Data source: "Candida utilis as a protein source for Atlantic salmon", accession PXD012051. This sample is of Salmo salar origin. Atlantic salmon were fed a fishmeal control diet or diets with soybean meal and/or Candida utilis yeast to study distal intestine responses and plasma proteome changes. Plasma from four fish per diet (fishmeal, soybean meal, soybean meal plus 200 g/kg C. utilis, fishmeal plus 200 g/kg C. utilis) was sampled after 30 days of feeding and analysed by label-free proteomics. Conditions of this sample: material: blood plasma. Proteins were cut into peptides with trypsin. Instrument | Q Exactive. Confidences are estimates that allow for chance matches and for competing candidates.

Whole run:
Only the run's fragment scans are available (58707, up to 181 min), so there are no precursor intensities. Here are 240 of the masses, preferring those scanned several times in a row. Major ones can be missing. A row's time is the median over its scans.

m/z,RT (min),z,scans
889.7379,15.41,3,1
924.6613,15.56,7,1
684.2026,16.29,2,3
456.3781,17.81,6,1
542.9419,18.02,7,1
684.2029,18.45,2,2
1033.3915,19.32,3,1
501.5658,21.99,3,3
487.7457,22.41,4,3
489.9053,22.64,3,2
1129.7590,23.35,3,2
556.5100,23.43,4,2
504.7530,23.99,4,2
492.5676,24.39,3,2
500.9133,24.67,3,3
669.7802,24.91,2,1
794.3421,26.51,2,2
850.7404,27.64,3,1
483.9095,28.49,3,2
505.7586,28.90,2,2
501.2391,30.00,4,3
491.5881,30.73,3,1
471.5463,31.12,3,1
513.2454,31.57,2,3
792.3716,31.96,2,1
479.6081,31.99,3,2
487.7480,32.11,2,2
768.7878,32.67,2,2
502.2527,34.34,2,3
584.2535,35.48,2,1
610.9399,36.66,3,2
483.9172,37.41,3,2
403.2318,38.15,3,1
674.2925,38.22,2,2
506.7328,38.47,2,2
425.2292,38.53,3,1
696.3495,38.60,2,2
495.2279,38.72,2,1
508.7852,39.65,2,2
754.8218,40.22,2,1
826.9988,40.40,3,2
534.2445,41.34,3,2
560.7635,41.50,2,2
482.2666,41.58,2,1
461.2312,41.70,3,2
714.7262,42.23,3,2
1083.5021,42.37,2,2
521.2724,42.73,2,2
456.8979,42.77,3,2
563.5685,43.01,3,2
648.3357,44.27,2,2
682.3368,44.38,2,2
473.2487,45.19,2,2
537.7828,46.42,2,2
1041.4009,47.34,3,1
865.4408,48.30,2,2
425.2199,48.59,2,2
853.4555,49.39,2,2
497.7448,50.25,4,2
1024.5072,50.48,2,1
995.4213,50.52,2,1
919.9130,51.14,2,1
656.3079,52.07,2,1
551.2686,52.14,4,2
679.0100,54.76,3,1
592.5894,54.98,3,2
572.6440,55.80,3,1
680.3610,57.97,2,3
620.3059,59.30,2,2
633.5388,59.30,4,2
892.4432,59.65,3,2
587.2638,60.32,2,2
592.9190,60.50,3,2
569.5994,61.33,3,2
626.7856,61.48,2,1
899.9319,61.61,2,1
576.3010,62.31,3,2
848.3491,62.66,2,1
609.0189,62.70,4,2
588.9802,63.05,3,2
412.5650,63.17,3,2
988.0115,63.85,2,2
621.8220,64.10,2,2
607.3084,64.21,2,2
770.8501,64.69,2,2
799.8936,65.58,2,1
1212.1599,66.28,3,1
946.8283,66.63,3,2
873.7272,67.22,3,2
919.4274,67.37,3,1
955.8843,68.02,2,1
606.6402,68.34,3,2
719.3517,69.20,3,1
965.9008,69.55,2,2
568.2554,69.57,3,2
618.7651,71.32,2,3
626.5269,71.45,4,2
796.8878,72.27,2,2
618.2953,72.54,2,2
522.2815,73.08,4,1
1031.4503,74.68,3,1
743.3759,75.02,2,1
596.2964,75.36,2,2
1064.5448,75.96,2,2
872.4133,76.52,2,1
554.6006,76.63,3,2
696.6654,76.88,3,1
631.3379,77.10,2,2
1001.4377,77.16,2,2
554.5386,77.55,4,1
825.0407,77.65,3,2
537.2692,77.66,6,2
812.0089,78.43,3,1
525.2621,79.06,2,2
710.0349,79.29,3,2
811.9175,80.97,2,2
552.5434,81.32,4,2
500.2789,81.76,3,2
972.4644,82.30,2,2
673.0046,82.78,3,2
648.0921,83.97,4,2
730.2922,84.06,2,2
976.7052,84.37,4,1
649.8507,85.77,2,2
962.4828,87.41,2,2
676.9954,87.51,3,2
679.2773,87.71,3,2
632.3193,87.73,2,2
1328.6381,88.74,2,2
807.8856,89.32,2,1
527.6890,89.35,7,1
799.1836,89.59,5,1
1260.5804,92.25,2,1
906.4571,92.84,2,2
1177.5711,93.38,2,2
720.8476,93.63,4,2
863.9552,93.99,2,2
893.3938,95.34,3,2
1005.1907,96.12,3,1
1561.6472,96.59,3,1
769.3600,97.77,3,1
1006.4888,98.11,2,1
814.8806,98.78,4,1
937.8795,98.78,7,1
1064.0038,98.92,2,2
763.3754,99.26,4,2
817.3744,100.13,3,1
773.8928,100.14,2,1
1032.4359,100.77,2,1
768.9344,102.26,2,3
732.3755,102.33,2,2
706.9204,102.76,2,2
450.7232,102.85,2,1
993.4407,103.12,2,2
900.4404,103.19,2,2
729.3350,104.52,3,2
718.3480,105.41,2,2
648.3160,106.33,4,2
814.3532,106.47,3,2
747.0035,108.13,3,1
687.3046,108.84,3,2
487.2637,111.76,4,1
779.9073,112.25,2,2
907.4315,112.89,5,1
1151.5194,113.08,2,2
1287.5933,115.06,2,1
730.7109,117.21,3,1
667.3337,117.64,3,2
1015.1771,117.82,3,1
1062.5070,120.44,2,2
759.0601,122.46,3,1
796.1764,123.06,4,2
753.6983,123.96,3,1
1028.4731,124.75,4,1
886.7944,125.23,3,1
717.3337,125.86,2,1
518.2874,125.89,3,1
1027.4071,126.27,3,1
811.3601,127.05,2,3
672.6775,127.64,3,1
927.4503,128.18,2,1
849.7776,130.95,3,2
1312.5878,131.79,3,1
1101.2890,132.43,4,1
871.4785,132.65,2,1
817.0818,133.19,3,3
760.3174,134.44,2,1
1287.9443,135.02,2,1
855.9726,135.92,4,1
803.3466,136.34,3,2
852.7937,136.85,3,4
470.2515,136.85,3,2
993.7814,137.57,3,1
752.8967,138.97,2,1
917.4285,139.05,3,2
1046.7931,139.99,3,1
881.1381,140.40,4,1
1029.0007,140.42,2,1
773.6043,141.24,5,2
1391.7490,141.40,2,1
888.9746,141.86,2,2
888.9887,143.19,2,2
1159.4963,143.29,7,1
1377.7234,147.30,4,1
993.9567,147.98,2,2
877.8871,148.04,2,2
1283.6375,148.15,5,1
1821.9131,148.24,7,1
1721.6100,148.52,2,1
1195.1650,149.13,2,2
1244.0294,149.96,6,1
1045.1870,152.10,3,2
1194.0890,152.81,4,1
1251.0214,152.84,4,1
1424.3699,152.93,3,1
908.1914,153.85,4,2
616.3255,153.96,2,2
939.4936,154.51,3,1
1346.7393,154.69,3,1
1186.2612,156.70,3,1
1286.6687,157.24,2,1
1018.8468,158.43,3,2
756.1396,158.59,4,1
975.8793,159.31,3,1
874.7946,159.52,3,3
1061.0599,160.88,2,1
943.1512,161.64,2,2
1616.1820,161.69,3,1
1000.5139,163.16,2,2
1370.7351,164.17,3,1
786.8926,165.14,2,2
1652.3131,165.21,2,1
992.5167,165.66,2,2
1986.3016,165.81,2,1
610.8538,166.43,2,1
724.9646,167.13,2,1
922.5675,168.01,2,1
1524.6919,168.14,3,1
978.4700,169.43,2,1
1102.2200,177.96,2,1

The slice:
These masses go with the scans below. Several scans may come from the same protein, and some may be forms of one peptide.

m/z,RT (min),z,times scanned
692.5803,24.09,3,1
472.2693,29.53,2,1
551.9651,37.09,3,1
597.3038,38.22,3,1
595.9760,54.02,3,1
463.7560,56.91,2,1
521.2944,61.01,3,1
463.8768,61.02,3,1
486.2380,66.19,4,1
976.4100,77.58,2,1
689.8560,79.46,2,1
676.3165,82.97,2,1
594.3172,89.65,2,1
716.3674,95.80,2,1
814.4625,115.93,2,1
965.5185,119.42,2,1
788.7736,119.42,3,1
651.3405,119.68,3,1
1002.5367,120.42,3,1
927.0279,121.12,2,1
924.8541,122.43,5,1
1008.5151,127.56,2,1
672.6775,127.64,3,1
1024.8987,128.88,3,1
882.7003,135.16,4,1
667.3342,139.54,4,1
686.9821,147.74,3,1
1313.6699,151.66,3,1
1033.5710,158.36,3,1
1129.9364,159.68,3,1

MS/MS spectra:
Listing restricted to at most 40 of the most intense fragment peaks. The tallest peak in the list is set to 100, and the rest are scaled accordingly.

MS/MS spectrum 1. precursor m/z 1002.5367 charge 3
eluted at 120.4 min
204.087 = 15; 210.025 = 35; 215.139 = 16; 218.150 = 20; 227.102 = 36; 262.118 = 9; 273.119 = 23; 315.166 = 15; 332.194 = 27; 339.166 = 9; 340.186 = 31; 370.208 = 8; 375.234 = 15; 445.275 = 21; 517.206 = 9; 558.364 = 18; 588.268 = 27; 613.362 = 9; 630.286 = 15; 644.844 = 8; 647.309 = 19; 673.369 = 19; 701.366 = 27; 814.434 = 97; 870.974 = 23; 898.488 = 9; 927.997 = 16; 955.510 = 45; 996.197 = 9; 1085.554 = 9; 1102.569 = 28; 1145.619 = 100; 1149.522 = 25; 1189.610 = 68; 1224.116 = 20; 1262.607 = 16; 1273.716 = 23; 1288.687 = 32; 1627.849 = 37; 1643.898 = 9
Proposed peptide: ELGGMKDVDGFLVGGAALKPEFVDIINAK selected as M+2 (0.90)
Peaks accounted for: a2 at 215.139, y2 at 218.150, y3-NH3 at 315.166, y3 at 332.194, b4-H2O at 339.166, y4 at 445.275, y5 at 558.364, int(PEFVD) at 588.268, parent-NH3 3+ at 996.197, y10 at 1145.619, b11 at 1149.522, b12 at 1262.607, y11 at 1273.716

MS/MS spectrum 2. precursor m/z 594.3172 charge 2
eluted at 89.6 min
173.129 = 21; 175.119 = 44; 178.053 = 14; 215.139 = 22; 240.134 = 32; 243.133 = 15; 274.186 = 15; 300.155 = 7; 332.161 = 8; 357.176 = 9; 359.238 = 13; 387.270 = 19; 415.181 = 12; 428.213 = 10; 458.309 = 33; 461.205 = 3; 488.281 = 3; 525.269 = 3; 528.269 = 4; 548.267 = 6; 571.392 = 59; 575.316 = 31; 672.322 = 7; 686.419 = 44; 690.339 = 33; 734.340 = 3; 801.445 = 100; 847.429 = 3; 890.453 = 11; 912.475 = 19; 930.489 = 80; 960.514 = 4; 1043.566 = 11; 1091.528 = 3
Proposed peptide: GSLEDDLALVR (0.99)
Peaks accounted for: y1 at 175.119, int(LE-CO) at 215.139, b3-H2O at 240.134, int(LE) at 243.133, y2 at 274.186, int(DLA) at 300.155, y3 at 387.270, int(DDLA) at 415.181, y4 at 458.309, y5 at 571.392, y6 at 686.419, y7 at 801.445, y8-H2O at 912.475, y8 at 930.489, y9 at 1043.566
Likely interfering peptide: QDLAPYAESLDSEALR (3+), giving b3 at 357.176, y3 at 359.238, b4 at 428.213, y4 at 488.281, b5 at 525.269, y5 at 575.316, y6 at 690.339, y8 at 890.453

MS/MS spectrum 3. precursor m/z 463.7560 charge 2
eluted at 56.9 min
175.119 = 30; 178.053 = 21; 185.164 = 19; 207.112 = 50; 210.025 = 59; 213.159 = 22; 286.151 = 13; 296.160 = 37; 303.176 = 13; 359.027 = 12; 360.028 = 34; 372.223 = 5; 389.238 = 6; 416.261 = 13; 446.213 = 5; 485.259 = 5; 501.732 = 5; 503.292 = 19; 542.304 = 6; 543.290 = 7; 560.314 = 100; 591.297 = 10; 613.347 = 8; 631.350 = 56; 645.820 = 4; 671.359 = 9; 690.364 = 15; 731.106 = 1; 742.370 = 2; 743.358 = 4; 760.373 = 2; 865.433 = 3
Proposed peptide: (pyro)-QALAGSIQR (0.99)
Peaks accounted for: y1 at 175.119, y2-NH3 at 286.151, b3 at 296.160, y2 at 303.176, y3 at 416.261, y4 at 503.292, y5-H2O at 542.304, y5-NH3 at 543.290, y5 at 560.314, y6 at 631.350

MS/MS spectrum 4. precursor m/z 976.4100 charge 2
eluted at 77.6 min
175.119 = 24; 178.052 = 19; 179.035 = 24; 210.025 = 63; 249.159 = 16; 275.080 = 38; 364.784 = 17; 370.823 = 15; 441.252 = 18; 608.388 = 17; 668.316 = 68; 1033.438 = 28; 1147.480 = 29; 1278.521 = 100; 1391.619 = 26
Proposed peptide: NC(cam)GQTLMNSYDGC(cam)LYR (0.90)
Peaks accounted for: y1 at 175.119, b2 at 275.080, y5 at 668.316, y8 at 1033.438, y9 at 1147.480, y10 at 1278.521

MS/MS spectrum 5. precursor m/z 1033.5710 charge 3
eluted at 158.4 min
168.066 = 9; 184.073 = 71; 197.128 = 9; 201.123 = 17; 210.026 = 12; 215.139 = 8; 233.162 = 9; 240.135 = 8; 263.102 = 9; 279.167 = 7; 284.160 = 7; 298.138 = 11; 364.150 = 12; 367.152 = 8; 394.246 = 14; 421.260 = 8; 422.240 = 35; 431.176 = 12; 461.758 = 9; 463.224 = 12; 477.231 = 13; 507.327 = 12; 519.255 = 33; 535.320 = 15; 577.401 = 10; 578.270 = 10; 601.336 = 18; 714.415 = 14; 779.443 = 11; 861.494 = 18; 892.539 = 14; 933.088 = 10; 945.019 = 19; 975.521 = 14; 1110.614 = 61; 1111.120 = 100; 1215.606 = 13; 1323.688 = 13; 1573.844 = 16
Proposed peptide: VTDFLTSLPPNLLLMLINAVHFKGEWK selected as M+2 (0.55)
Peaks accounted for: b2 at 201.123, b3-H2O at 298.138, int(TDF) at 364.150, int(LPPN) at 422.240, b4 at 463.224, int(TDFL) at 477.231, y4 at 519.255, int(PPNLL) at 535.320, y19 2+ at 1110.614, y19 2+ M+1 at 1111.120, y10 at 1215.606

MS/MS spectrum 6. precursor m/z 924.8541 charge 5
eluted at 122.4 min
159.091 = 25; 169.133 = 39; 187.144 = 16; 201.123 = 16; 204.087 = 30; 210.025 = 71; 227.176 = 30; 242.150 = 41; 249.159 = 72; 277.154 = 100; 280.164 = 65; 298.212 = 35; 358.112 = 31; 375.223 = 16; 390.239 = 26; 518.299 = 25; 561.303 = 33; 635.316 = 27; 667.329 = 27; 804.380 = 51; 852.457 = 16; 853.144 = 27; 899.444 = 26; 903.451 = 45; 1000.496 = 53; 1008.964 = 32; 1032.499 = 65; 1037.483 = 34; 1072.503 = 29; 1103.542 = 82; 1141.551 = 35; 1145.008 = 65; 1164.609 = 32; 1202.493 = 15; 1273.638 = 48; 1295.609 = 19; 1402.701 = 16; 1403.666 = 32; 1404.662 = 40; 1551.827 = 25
Proposed peptide: LYLQPGFEPKPEFVHQSQDAYDSEPVTLEGLAEVNEWVEK selected as M+2 (0.90)
Peaks accounted for: W immonium at 159.091, int(VT) at 201.123, int(LQ) at 242.150, a2 at 249.159, b2 at 277.154, y3 at 375.223, b3 at 390.239, b4 at 518.299, y4 at 561.303, y6 at 804.380, y7 at 903.451, y8 at 1032.499, y19 2+ at 1072.503, y9 at 1103.542, y11 at 1273.638, b22 2+ at 1295.609, y12 at 1402.701, b24 2+ at 1403.666

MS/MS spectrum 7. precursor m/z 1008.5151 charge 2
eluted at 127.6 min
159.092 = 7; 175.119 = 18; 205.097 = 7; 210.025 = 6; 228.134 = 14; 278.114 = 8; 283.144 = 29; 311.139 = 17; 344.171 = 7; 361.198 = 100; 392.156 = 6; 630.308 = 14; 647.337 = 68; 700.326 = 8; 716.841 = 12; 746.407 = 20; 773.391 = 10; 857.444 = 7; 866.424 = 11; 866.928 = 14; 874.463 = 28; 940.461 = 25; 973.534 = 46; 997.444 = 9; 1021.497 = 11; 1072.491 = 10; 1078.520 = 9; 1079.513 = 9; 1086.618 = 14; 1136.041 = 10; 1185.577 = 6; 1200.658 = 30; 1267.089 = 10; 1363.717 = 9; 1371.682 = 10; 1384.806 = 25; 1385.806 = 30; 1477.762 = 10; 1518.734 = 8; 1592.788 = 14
Proposed peptide: FYIDNYNIVQVPMMLR (0.90)
Peaks accounted for: y1 at 175.119, int(NI) at 228.134, int(NY) at 278.114, a2 at 283.144, b2 at 311.139, int(NYN) at 392.156, y5-NH3 at 630.308, y5 at 647.337, y6 at 746.407, y7-NH3 at 857.444, y7 at 874.463, y8 at 973.534, y9 at 1086.618, y10 at 1200.658, y11 at 1363.717, y12 at 1477.762, y13 at 1592.788

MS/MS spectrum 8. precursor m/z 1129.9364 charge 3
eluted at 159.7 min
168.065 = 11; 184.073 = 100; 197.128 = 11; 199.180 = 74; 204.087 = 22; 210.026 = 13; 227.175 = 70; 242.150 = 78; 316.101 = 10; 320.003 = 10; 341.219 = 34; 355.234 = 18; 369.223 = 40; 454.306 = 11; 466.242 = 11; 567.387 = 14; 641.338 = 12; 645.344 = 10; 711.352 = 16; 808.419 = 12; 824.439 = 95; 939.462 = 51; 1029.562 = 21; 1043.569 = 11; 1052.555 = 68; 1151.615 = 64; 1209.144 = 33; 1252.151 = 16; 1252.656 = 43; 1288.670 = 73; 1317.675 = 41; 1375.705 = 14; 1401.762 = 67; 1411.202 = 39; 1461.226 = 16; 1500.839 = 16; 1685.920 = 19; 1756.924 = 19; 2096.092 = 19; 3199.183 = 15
Proposed peptide: LILQVADMSGMGLTSLANAVIHVIDINNNPPR selected as M+1 (0.99)
Peaks accounted for: a2 at 199.180, b2 at 227.175, int(LQ) at 242.150, int(LQV) at 341.219, int(ILQ) at 355.234, y3 at 369.223, y4-NH3 at 466.242, b5 at 567.387, y6 at 711.352, y7 at 824.439, y8 at 939.462, y19 2+ at 1029.562, y9 at 1052.555, y10 at 1151.615, y24 2+ at 1252.151, y24 2+ M+1 at 1252.656, y11 at 1288.670, y25 2+ at 1317.675, y12 at 1401.762, y13 at 1500.839, y15 at 1685.920, y16 at 1756.924

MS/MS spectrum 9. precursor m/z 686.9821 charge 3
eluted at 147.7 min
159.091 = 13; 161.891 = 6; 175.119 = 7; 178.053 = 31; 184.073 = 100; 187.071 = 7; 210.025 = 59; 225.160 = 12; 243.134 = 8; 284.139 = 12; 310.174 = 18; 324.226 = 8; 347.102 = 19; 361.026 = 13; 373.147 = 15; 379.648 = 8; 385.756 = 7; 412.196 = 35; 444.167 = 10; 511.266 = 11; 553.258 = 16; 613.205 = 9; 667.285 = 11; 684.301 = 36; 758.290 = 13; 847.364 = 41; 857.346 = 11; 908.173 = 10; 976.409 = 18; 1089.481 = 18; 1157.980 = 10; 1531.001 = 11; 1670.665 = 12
Proposed peptide: GEC(cam)PWQVLLEYMNEYK (0.99)
Peaks accounted for: W immonium at 159.091, b2 at 187.071, y2 at 310.174, b3 at 347.102, int(PWQ) at 412.196, int(C(cam)PW) at 444.167, int(PWQV) at 511.266, y4 at 553.258, y5-NH3 at 667.285, y5 at 684.301, b6 at 758.290, y6 at 847.364, b7 at 857.346, y7 at 976.409, y8 at 1089.481

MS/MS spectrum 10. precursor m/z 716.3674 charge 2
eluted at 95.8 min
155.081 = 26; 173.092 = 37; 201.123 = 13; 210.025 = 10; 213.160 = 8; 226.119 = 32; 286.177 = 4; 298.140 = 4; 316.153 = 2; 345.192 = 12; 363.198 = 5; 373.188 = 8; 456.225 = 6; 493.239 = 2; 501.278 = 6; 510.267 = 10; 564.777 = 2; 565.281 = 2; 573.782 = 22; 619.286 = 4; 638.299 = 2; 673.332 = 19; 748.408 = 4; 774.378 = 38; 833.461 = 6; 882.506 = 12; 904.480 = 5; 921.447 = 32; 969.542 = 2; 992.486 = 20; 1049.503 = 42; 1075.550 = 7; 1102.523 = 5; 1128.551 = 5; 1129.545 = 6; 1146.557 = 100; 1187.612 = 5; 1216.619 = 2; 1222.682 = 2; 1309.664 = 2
Proposed peptide: TAIPGAFTYFSTR (0.99)
Peaks accounted for: b2-H2O at 155.081, b2 at 173.092, int(PGA) at 226.119, b3 at 286.177, y3-H2O at 345.192, y3 at 363.198, int(PGAF) at 373.188, y4-NH3 at 493.239, y4 at 510.267, y10-H2O 2+ at 564.777, y10-H2O 2+ M+1 at 565.281, y10 2+ at 573.782, y5 at 673.332, y6 at 774.378, y7 at 921.447, y8 at 992.486, y9 at 1049.503, y10-H2O at 1128.551, y10-H2O M+1 at 1129.545, y10 at 1146.557

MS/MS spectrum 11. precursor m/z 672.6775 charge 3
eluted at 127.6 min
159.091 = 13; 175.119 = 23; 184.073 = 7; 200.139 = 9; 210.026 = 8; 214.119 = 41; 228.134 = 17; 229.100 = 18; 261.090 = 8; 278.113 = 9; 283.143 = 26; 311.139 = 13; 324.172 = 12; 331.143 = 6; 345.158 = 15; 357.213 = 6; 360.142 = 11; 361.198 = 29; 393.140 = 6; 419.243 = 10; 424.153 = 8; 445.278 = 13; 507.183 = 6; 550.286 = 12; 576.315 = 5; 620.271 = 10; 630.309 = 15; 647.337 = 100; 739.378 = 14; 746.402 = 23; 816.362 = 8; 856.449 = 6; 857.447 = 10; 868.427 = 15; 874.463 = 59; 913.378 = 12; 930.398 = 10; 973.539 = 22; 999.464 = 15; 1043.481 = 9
Same neutral mass as scan 7, at another charge and at about the same time. Recurring here: scan 7's b2, y1, y5, y6, y7 and y8.
Proposed peptide: FYIDNYNIVQVPMMLR (0.99)
Peaks accounted for: y1 at 175.119, int(NI-CO) at 200.139, int(NI) at 228.134, int(PM) at 229.100, int(NY) at 278.113, a2 at 283.143, b2 at 311.139, y5 2+ at 324.172, int(PMM) at 360.142, int(DNY) at 393.140, y3 at 419.243, int(DNYN) at 507.183, y4 at 550.286, y5-NH3 at 630.309, y5 at 647.337, y12 2+ at 739.378, y6 at 746.402, b6 at 816.362, y7 at 874.463, b7-NH3 at 913.378, b7 at 930.398, y8 at 973.539, b8 at 1043.481

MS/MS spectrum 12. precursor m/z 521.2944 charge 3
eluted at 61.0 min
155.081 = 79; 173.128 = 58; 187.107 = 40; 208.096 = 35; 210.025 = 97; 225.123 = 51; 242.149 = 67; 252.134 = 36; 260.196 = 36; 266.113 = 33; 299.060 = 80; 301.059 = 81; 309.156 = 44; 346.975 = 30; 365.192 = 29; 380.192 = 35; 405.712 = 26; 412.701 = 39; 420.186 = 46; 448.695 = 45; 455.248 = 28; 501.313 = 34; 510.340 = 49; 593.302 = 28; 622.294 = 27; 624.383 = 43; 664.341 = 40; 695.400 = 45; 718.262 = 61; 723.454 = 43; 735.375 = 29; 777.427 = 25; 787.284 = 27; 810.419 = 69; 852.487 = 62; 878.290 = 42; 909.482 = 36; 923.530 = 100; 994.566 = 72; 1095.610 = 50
Proposed peptide: LQGPATAAEVNHILK (0.99)
Peaks accounted for: b2-NH3 at 225.123, b2 at 242.149, y2 at 260.196, int(NHI) at 365.192, y4 at 510.340, y5 at 624.383, y6 at 723.454, y7 at 852.487, y8 at 923.530, y9 at 994.566, y10 at 1095.610

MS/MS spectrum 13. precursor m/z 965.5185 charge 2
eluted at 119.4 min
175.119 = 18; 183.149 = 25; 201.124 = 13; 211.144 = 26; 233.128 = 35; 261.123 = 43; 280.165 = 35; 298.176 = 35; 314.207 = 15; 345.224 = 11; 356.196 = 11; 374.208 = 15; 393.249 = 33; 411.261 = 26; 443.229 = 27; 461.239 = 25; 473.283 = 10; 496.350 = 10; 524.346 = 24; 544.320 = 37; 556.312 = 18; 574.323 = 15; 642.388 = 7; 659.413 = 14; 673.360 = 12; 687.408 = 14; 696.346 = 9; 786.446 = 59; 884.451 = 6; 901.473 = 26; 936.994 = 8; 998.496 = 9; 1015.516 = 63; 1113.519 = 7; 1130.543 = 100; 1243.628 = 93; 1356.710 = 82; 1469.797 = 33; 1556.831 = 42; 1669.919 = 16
Proposed peptide: YPLSLLIDNDLEAQVAR (0.99)
Peaks accounted for: y1 at 175.119, int(PL-CO) at 183.149, int(LS) at 201.124, int(PL) at 211.144, a2 at 233.128, b2 at 261.123, int(PLS-H2O) at 280.165, int(PLS) at 298.176, int(LSL) at 314.207, y3 at 345.224, b3-H2O at 356.196, b3 at 374.208, int(PLSL) at 411.261, b4-H2O at 443.229, b4 at 461.239, y4 at 473.283, int(PLSLL) at 524.346, y5 at 544.320, b5-H2O at 556.312, b5 at 574.323, a6 at 659.413, y6 at 673.360, b6 at 687.408, y7 at 786.446, y8-NH3 at 884.451, y8 at 901.473, y9-NH3 at 998.496, y9 at 1015.516, y10-NH3 at 1113.519, y10 at 1130.543, y11 at 1243.628, y12 at 1356.710, y13 at 1469.797, y14 at 1556.831, y15 at 1669.919

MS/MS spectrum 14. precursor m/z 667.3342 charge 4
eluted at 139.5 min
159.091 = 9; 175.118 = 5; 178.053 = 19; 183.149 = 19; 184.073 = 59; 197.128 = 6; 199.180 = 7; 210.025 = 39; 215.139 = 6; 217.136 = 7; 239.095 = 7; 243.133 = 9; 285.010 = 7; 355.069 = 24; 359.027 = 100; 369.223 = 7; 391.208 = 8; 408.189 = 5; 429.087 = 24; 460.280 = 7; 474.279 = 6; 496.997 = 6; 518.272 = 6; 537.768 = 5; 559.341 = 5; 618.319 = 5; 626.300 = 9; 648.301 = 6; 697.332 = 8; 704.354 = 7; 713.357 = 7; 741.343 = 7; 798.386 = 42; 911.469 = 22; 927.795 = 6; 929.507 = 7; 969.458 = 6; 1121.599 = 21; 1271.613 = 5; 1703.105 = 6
Proposed peptide: MLYFWISDEVFNPLITAAHQDR (0.90)
Peaks accounted for: W immonium at 159.091, y1 at 175.118, a2 at 217.136, b3 at 408.189, y11 2+ at 618.319, y5 at 626.300, y6 at 697.332, b5 at 741.343, y7 at 798.386, y8 at 911.469, y10 at 1121.599

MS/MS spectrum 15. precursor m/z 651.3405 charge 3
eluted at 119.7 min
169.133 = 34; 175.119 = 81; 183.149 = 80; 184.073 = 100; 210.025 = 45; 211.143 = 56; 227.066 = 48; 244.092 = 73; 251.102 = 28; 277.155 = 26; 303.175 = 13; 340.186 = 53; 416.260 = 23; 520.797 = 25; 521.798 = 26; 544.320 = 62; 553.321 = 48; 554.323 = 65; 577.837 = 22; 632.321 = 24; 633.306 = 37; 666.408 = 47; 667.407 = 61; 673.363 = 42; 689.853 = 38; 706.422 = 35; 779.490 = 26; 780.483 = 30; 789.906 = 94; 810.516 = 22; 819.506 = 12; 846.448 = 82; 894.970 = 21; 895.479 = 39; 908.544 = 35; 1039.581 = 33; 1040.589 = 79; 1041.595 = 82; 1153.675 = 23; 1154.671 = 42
Compared with scan 13, this peptide measures about 21.98 Da heavier. Recurring here: that scan's y1, y5 and y6.
Proposed peptide: YPLSLLIDNDLEAQVAR with a sodium ion in place of a proton (+21.982 Da) (unlocalised) (0.90)
Peaks accounted for: y1 at 175.119, y5 at 544.320, y11 2+ at 633.306, y6 at 673.363, y12 2+ at 689.853, y14 2+ at 789.906, y15 2+ at 846.448, y16 2+ at 894.970, y16 2+ M+1 at 895.479

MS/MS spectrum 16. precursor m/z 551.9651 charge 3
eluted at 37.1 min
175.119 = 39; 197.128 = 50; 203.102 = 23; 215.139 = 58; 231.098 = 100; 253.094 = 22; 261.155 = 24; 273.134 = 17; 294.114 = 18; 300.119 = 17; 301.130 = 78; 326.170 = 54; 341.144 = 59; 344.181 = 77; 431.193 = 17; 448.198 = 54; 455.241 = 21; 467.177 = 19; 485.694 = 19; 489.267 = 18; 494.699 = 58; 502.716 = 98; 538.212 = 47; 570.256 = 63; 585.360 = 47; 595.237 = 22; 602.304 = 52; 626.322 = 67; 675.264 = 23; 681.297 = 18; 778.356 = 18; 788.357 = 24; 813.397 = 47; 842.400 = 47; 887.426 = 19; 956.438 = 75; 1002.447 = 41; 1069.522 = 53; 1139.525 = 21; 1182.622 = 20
Proposed peptide: KLTEIINTDHENVK (0.90)
Peaks accounted for: int(LTE-H2O) at 326.170, int(LTE) at 344.181, b4-NH3 at 455.241, y4 at 489.267, b5 at 585.360, y5 at 626.322, y7 at 842.400, y8 at 956.438, y9 at 1069.522, y10 at 1182.622

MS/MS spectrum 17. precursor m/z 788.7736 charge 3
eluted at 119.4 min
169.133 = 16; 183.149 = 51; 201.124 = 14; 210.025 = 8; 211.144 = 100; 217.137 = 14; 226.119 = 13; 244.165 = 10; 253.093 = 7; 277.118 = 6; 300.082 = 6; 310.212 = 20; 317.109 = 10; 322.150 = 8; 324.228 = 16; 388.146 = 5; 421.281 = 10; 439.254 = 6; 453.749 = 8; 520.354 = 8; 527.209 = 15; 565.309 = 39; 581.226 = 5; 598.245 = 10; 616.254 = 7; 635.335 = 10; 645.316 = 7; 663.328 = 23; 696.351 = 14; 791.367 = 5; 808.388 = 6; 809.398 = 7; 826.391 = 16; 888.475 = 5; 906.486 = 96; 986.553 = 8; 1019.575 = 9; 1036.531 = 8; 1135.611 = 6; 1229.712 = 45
Proposed peptide: EVSNDAPIPLVPLIPLMPSHPK (0.90)
Peaks accounted for: int(PI-CO) at 183.149, a2 at 201.124, int(PI) at 211.144, y4-NH3 2+ at 226.119, y2 at 244.165, int(PLV) at 310.212, int(SND) at 317.109, int(PSH) at 322.150, int(IPL) at 324.228, int(SNDA) at 388.146, int(PIPL) at 421.281, y8 2+ at 453.749, b5-H2O at 527.209, y5 at 565.309, b6-H2O at 598.245, b6 at 616.254, int(PLMPSH) at 663.328, y6 at 696.351, b8-H2O at 808.388, b8 at 826.391, y8-H2O at 888.475, y8 at 906.486, y9 at 1019.575, b10 at 1036.531, b11 at 1135.611, y11 at 1229.712

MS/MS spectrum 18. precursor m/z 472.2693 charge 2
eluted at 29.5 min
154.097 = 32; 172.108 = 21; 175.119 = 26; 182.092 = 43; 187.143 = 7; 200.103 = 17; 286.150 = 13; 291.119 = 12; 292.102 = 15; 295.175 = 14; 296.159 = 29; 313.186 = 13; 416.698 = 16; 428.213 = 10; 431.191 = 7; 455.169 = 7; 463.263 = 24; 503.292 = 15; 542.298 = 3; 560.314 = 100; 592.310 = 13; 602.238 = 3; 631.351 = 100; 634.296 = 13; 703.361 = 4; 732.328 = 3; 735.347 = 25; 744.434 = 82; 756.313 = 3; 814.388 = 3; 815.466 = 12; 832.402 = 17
Relative to scan 3, this peptide measures about 17.03 Da heavier. The peaks in common include scan 3's y1, y4, y5 and y6. Shifted by that mass: that scan's b3 to 313.186.
Proposed peptide: QALAGSIQR (0.99)
Peaks accounted for: a2 at 172.108, y1 at 175.119, b2-H2O at 182.092, b2 at 200.103, y2-NH3 at 286.150, b3-H2O at 295.175, b3-NH3 at 296.159, b3 at 313.186, parent-H2O 2+ at 463.263, y4 at 503.292, y5-H2O at 542.298, y5 at 560.314, y6 at 631.351, y7 at 744.434, y8 at 815.466

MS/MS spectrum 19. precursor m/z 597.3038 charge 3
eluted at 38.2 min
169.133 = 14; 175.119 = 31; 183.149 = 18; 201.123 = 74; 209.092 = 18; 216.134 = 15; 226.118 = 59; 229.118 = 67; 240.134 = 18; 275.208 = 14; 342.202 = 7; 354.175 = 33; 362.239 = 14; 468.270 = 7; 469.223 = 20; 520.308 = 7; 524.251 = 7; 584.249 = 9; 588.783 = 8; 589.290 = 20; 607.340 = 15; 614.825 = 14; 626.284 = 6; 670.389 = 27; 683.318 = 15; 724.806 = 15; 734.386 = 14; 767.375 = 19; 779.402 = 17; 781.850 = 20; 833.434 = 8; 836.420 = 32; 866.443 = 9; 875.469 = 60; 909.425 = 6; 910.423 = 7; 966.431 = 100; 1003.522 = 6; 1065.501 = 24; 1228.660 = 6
Proposed peptide: (pyro)-QPPQQPQQPSYQKPR (0.90)
Peaks accounted for: y1 at 175.119, b2 at 209.092, y10 2+ at 614.825, y7 at 875.469, y8 at 1003.522, y10 at 1228.660

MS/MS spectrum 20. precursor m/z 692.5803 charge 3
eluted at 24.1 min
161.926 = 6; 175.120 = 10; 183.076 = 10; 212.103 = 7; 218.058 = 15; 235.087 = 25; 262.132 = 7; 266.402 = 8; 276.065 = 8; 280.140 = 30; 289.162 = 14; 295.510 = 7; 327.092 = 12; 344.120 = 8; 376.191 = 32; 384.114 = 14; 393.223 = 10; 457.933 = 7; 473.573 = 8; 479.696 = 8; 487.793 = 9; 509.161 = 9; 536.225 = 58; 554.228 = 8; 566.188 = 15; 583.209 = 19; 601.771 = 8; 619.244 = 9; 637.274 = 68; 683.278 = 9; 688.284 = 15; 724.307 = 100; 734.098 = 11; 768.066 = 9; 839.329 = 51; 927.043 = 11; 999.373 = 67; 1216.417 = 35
Proposed peptide: EAGGNDGVC(cam)GC(cam)C(cam)DSTC(cam)SNR (0.99)
Peaks accounted for: y1 at 175.120, b2-H2O at 183.076, int(C(cam)G) at 218.058, int(C(cam)D) at 276.065, y2 at 289.162, int(GGND) at 344.120, y3 at 376.191, y4 at 536.225, b7-H2O at 583.209, y5 at 637.274, y6 at 724.307, y7 at 839.329, y8 at 999.373, y10 at 1216.417

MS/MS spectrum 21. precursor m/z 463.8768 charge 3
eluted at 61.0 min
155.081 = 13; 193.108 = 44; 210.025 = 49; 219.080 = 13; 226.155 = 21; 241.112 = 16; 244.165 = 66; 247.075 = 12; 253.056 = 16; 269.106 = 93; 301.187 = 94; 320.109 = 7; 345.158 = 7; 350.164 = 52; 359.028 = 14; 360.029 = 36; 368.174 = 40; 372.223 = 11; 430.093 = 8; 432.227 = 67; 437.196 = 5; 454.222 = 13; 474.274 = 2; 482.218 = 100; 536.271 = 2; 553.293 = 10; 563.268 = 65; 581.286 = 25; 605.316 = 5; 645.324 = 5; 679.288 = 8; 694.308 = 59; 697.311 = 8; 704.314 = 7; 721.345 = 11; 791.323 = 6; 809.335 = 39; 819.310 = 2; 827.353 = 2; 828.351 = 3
Proposed peptide: HMVNVDMMMGPK (0.99)
Peaks accounted for: int(GP) at 155.081, int(DM-CO) at 219.080, y2-H2O at 226.155, a2 at 241.112, y2 at 244.165, int(DM) at 247.075, b2 at 269.106, y3 at 301.187, int(MMG) at 320.109, int(MVN) at 345.158, b3-H2O at 350.164, b3 at 368.174, y4 at 432.227, a4 at 454.222, b4 at 482.218, a5 at 553.293, y5 at 563.268, b5 at 581.286, b6-NH3 at 679.288, y6 at 694.308, y7-H2O at 791.323, y7 at 809.335, b7 at 827.353, b7 M+1 at 828.351

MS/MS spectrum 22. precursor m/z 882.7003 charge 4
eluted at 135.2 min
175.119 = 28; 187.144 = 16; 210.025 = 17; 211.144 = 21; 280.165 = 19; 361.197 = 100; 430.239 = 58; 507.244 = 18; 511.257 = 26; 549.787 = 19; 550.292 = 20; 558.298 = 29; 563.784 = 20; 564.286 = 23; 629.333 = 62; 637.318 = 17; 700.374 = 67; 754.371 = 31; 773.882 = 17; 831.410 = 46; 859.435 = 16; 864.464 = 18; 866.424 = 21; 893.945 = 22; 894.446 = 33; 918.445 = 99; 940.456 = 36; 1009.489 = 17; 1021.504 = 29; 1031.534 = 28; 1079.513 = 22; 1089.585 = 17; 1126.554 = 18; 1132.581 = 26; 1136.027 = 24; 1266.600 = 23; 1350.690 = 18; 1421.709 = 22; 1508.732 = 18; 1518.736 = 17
Proposed peptide: KIAGYHDNNIFFSPLSISTAFATLSMAAQGPTR selected as M+1 (0.99)
Peaks accounted for: y1 at 175.119, int(PL) at 211.144, y4 at 430.239, b9 2+ at 507.244, y5 at 558.298, b10 2+ at 563.784, b10 2+ M+1 at 564.286, y6 at 629.333, b11 2+ at 637.318, y7 at 700.374, b13 2+ at 754.371, y8 at 831.410, b15 2+ at 859.435, b16-H2O 2+ at 893.945, b16-NH3 2+ at 894.446, y9 at 918.445, y10 at 1031.534, b10 at 1126.554, y11 at 1132.581, y13 at 1350.690, y14 at 1421.709

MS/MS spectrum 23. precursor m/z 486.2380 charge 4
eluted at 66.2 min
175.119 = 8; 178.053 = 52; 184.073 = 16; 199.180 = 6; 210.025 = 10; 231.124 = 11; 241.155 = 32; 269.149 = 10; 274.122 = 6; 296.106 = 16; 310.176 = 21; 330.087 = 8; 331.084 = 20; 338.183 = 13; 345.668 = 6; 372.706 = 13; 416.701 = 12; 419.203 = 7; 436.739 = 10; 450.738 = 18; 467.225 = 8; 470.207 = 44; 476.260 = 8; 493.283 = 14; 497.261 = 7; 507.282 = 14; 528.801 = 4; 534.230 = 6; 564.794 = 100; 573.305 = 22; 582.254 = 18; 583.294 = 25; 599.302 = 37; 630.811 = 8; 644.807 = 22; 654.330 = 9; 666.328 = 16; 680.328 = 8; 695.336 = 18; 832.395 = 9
Proposed peptide: FRDDRPLIDC(cam)AIC(cam)YK (0.99)
Peaks accounted for: int(IC(cam)) at 274.122, y2 at 310.176, b5 2+ at 345.668, b3 at 419.203, b7 2+ at 450.738, y3 at 470.207, b8 2+ at 507.282, b4 at 534.230, b9 2+ at 564.794, y4 at 583.294, b10 2+ at 644.807, y5 at 654.330, b11 2+ at 680.328

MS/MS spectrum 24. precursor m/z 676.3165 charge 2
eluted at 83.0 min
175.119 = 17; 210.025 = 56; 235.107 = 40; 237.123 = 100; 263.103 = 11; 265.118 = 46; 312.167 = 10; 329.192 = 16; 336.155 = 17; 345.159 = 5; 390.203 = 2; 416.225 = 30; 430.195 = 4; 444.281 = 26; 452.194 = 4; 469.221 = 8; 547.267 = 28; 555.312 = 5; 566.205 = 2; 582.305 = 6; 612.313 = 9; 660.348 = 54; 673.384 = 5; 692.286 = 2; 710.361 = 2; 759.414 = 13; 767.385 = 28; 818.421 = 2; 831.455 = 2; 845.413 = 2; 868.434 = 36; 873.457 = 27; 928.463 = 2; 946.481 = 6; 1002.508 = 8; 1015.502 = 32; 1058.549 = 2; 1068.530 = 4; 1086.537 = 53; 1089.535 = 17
Proposed peptide: DFSENVLMSPGR (0.99)
Peaks accounted for: y1 at 175.119, a2 at 235.107, b2 at 263.103, y3-NH3 at 312.167, y3 at 329.192, y4 at 416.225, int(SENV) at 430.195, y5 at 547.267, y6 at 660.348, b6 at 692.286, y7 at 759.414, y8 at 873.457, y9 at 1002.508, y10 at 1089.535

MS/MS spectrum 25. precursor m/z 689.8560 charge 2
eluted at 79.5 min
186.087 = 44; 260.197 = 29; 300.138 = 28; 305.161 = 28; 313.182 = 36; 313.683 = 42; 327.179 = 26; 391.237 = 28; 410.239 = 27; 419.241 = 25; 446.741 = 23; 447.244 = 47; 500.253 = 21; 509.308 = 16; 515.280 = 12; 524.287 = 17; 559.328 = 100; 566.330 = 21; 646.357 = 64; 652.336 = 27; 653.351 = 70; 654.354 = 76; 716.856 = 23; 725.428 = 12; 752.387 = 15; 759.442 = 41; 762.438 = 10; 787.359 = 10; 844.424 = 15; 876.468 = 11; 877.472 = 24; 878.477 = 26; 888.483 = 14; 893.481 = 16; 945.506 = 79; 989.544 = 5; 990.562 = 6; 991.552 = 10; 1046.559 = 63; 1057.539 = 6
Proposed peptide: GGAFTGEISPAMIK (0.99)
Peaks accounted for: b3 at 186.087, y2 at 260.197, int(PAM) at 300.138, y3 at 391.237, y5 at 559.328, y6 at 646.357, y13-H2O 2+ at 652.336, y7 at 759.442, y8 at 888.483, y9 at 945.506, y10 at 1046.559

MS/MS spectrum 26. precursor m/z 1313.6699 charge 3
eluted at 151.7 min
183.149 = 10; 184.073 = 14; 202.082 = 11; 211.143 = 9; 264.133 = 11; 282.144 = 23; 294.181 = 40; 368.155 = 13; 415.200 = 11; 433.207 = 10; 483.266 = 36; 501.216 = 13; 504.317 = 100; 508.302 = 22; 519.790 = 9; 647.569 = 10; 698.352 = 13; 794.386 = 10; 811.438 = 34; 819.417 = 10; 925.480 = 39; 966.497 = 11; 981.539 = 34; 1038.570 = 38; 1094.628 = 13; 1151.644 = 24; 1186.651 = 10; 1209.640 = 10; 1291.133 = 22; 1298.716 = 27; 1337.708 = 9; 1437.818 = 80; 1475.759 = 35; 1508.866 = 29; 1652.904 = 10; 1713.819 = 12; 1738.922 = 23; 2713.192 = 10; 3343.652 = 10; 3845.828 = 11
Proposed peptide: SNPSFTLNQPFFFALMDDKTQ(deam)APVFLGIITNPNPR (0.80); or SNPSFTLNQPFFFALMDDKTQAPVFLGIITNPNPR selected as M+1 (0.05)
Peaks accounted for, taking the likeliest candidate: b2-H2O at 184.073, b2 at 202.082, b4-H2O at 368.155, int(PSFT) at 433.207, y4 at 483.266, y6 at 698.352, y7 at 811.438, y9 at 981.539, y10 at 1094.628, y13 at 1437.818, y26 2+ at 1475.759, y14 at 1508.866, y16 at 1738.922

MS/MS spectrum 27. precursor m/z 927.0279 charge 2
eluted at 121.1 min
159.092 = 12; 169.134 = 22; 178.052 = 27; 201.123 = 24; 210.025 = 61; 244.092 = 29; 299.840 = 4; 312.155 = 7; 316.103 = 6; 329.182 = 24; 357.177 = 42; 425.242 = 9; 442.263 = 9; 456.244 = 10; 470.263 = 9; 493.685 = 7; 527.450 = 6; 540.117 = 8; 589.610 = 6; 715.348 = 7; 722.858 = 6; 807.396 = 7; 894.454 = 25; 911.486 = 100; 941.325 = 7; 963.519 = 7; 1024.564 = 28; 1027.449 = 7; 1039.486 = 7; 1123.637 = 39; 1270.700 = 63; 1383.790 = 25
Proposed peptide: GADILIFVIPHQFINR (0.90)
Peaks accounted for: b3 at 244.092, a4 at 329.182, b4 at 357.177, a5 at 442.263, b5 at 470.263, y7-NH3 at 894.454, y7 at 911.486, y8 at 1024.564, y9 at 1123.637, y10 at 1270.700, y11 at 1383.790

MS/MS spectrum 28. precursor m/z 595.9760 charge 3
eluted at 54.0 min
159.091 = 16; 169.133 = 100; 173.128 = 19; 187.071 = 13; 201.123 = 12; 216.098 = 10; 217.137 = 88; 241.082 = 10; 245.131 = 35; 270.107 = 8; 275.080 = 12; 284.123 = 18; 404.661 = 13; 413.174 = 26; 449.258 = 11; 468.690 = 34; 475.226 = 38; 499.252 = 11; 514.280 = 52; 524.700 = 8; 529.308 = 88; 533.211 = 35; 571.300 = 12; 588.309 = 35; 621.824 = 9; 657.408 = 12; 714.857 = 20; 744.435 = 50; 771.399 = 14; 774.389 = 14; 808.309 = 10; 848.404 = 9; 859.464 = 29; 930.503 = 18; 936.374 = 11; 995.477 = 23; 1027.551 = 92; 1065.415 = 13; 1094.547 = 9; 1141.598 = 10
Proposed peptide: LMLGETNPADSKPGSIR (0.99)
Peaks accounted for: int(SI-CO) at 173.128, int(GE) at 187.071, int(SI) at 201.123, int(TN) at 216.098, a2 at 217.137, b2 at 245.131, int(PAD) at 284.123, int(PADSK) at 499.252, y10 2+ at 514.280, y5 at 529.308, y11 2+ at 571.300, y12 2+ at 621.824, y6 at 657.408, y14 2+ at 714.857, y7 at 744.435, y15 2+ at 771.399, y8 at 859.464, y9 at 930.503, y10 at 1027.551, y11 at 1141.598

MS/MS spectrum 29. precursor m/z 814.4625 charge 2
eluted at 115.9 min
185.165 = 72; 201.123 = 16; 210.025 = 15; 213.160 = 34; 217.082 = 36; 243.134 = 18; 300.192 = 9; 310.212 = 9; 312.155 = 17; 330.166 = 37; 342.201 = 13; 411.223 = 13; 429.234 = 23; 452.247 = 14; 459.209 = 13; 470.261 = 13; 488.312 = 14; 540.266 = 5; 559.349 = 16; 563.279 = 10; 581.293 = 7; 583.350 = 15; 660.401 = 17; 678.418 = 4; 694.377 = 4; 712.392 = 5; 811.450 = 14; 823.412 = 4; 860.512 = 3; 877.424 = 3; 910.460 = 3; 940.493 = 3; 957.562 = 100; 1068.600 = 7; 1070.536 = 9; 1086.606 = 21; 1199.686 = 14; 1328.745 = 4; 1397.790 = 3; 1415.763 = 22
Proposed peptide: VISELEPSLTALLDK (0.99)
Peaks accounted for: a2 at 185.165, int(IS) at 201.123, b2 at 213.160, int(SE) at 217.082, int(EL) at 243.134, b3 at 300.192, int(ISE-H2O) at 312.155, int(ISE) at 330.166, int(LLD) at 342.201, b4-H2O at 411.223, b4 at 429.234, int(SELE) at 459.209, int(PSLTA) at 470.261, y4 at 488.312, y5 at 559.349, int(PSLTAL) at 583.350, y6 at 660.401, y8 at 860.512, y9 at 957.562, y10-H2O at 1068.600, y10 at 1086.606, y11 at 1199.686, y12 at 1328.745, y13 at 1415.763

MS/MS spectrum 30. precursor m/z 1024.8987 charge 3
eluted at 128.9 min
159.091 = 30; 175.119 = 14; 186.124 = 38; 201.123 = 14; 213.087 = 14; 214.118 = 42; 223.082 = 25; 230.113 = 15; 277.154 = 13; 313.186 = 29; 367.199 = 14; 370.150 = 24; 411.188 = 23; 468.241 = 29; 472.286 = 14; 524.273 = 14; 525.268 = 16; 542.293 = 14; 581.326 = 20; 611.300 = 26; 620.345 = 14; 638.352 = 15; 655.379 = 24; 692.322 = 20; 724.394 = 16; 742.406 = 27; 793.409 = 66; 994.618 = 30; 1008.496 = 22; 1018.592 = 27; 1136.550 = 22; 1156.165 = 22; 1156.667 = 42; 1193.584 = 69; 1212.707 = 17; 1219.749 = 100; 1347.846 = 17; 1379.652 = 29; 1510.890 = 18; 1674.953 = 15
Proposed peptide: MTTDSLIYIFTLYYKPKPLANTPLIR (0.90)
Peaks accounted for: y1 at 175.119, int(YIFT) at 525.268, y19 2+ at 1156.165, y19 2+ M+1 at 1156.667, y20 2+ at 1212.707, y11 at 1219.749, y12 at 1347.846

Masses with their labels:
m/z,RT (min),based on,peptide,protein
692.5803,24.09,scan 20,EAGGNDGVC(cam)GC(cam)C(cam)DSTC(cam)SNR,Zona pellucida sperm-binding protein 3 (A0A1S3KPB9)
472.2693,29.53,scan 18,QALAGSIQR,Alpha-2-antiplasmin isoform X1 (A0ABM3DLQ9)
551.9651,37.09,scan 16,KLTEIINTDHENVK,Glycerol-3-phosphate dehydrogenase [NAD(+)] (Q98SJ9)
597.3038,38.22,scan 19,(pyro)-QPPQQPQQPSYQKPR,Zona pellucida sperm-binding protein 3 (A0A1S3KPB9)
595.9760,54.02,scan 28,LMLGETNPADSKPGSIR,nme1
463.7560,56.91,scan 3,(pyro)-QALAGSIQR,Alpha-2-antiplasmin isoform X1 (A0ABM3DLQ9)
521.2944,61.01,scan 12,LQGPATAAEVNHILK,Glycerol-3-phosphate dehydrogenase [NAD(+)] (Q98SJ9)
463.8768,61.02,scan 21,HMVNVDMMMGPK,Alpha-2-antiplasmin isoform X1 (A0ABM3DLQ9)
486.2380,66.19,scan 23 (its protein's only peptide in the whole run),FRDDRPLIDC(cam)AIC(cam)YK,Retinoic acid receptor responder protein 2 (A0A1S3Q8W9) (rests on one peptide)
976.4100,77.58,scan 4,NC(cam)GQTLMNSYDGC(cam)LYR,Coagulation factor VII (A0A1S3MTM9)
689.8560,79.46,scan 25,GGAFTGEISPAMIK,Triosephosphate isomerase (A0A1S3P5Q0)
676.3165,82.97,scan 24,DFSENVLMSPGR,prozb
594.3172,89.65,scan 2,GSLEDDLALVR,prozb
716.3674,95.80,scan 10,TAIPGAFTYFSTR,ptgdsa
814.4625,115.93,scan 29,VISELEPSLTALLDK,Cholesteryl ester transfer protein (A0A1S3KM58)
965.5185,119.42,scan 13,YPLSLLIDNDLEAQVAR,Alpha-2-antiplasmin isoform X1 (A0ABM3DLQ9)
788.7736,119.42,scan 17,EVSNDAPIPLVPLIPLMPSHPK,Alpha-2-antiplasmin isoform X1 (A0ABM3DLQ9)
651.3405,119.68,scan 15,YPLSLLIDNDLEAQVAR with a sodium ion in place of a proton (+21.982 Da) (unlocalised),Alpha-2-antiplasmin isoform X1 (A0ABM3DLQ9)
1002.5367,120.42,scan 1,ELGGMKDVDGFLVGGAALKPEFVDIINAK selected as M+2,Triosephosphate isomerase (A0A1S3P5Q0)
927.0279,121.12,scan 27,GADILIFVIPHQFINR,Glycerol-3-phosphate dehydrogenase [NAD(+)] (Q98SJ9)
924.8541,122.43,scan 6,LYLQPGFEPKPEFVHQSQDAYDSEPVTLEGLAEVNEWVEK selected as M+2,a variant or close relative of Alpha-2-antiplasmin isoform X1 (A0ABM3DLQ9)
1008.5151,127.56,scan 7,FYIDNYNIVQVPMMLR,Protein Z-dependent protease inhibitor isoform X1 (A0A1S3QUH2)
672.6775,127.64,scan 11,FYIDNYNIVQVPMMLR,Protein Z-dependent protease inhibitor isoform X1 (A0A1S3QUH2)
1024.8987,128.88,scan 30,MTTDSLIYIFTLYYKPKPLANTPLIR,Zona pellucida sperm-binding protein 3 (A0A1S3KPB9)
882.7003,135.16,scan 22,KIAGYHDNNIFFSPLSISTAFATLSMAAQGPTR selected as M+1,Protein Z-dependent protease inhibitor isoform X1 (A0A1S3QUH2)
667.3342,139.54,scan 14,MLYFWISDEVFNPLITAAHQDR,Cholesteryl ester transfer protein (A0A1S3KM58)
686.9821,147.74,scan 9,GEC(cam)PWQVLLEYMNEYK,Coagulation factor VII (A0A1S3MTM9)
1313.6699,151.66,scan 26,SNPSFTLNQPFFFALMDDKTQ(deam)APVFLGIITNPNPR (uncertain),Alpha-2-antiplasmin isoform X1 (A0ABM3DLQ9)
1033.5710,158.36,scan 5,VTDFLTSLPPNLLLMLINAVHFKGEWK selected as M+2 (uncertain),"Alpha-2-antiplasmin isoform X1 (A0ABM3DLQ9), if the peptide is right"
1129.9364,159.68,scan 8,LILQVADMSGMGLTSLANAVIHVIDINNNPPR selected as M+1,Cadherin-15 (A0A1S3PTJ3)

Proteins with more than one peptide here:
- Scans 1 and 25: 2 peptides of Triosephosphate isomerase (LOC106583351, A0A1S3P5Q0). These scans cover residues 70-83 and 218-246 of its 247 residues.
- Scans 2 and 24: 2 peptides of Vitamin K-dependent protein Z (prozb, A0A1S3MXU2). These scans cover residues 268-278 and 298-309 of its 452 residues.
- Scans 3, 6, 13, 15, 17, 18, 21 and 26: 6 peptides of Alpha-2-antiplasmin isoform X1 (LOC106581172, A0ABM3DLQ9) or of its close relatives. Scan 5 may belong here too.
- Scans 4 and 9: 2 peptides of Coagulation factor VII (LOC106574661, A0A1S3MTM9). These scans cover residues 133-148 and 211-226 of its 437 residues.
- Scans 7, 11 and 22: 2 peptides of Protein Z-dependent protease inhibitor isoform X1 (LOC106596263, A0A1S3QUH2). These scans cover residues 47-79 and 215-230 of its 405 residues.
- Scans 12, 16 and 27: 3 peptides of Glycerol-3-phosphate dehydrogenase [NAD(+)] (LOC100136539, Q98SJ9). These scans cover residues 49-62, 85-100 and 298-312 of its 350 residues.
- Scans 14 and 29: 2 peptides of Cholesteryl ester transfer protein (LOC106560849, A0A1S3KM58). These scans cover residues 284-305 and 442-456 of its 498 residues.
- Scans 19, 20 and 30: 3 peptides of Zona pellucida sperm-binding protein 3 (LOC100380781, A0A1S3KPB9). These scans cover residues 41-55, 162-187 and 388-406 of its 437 residues.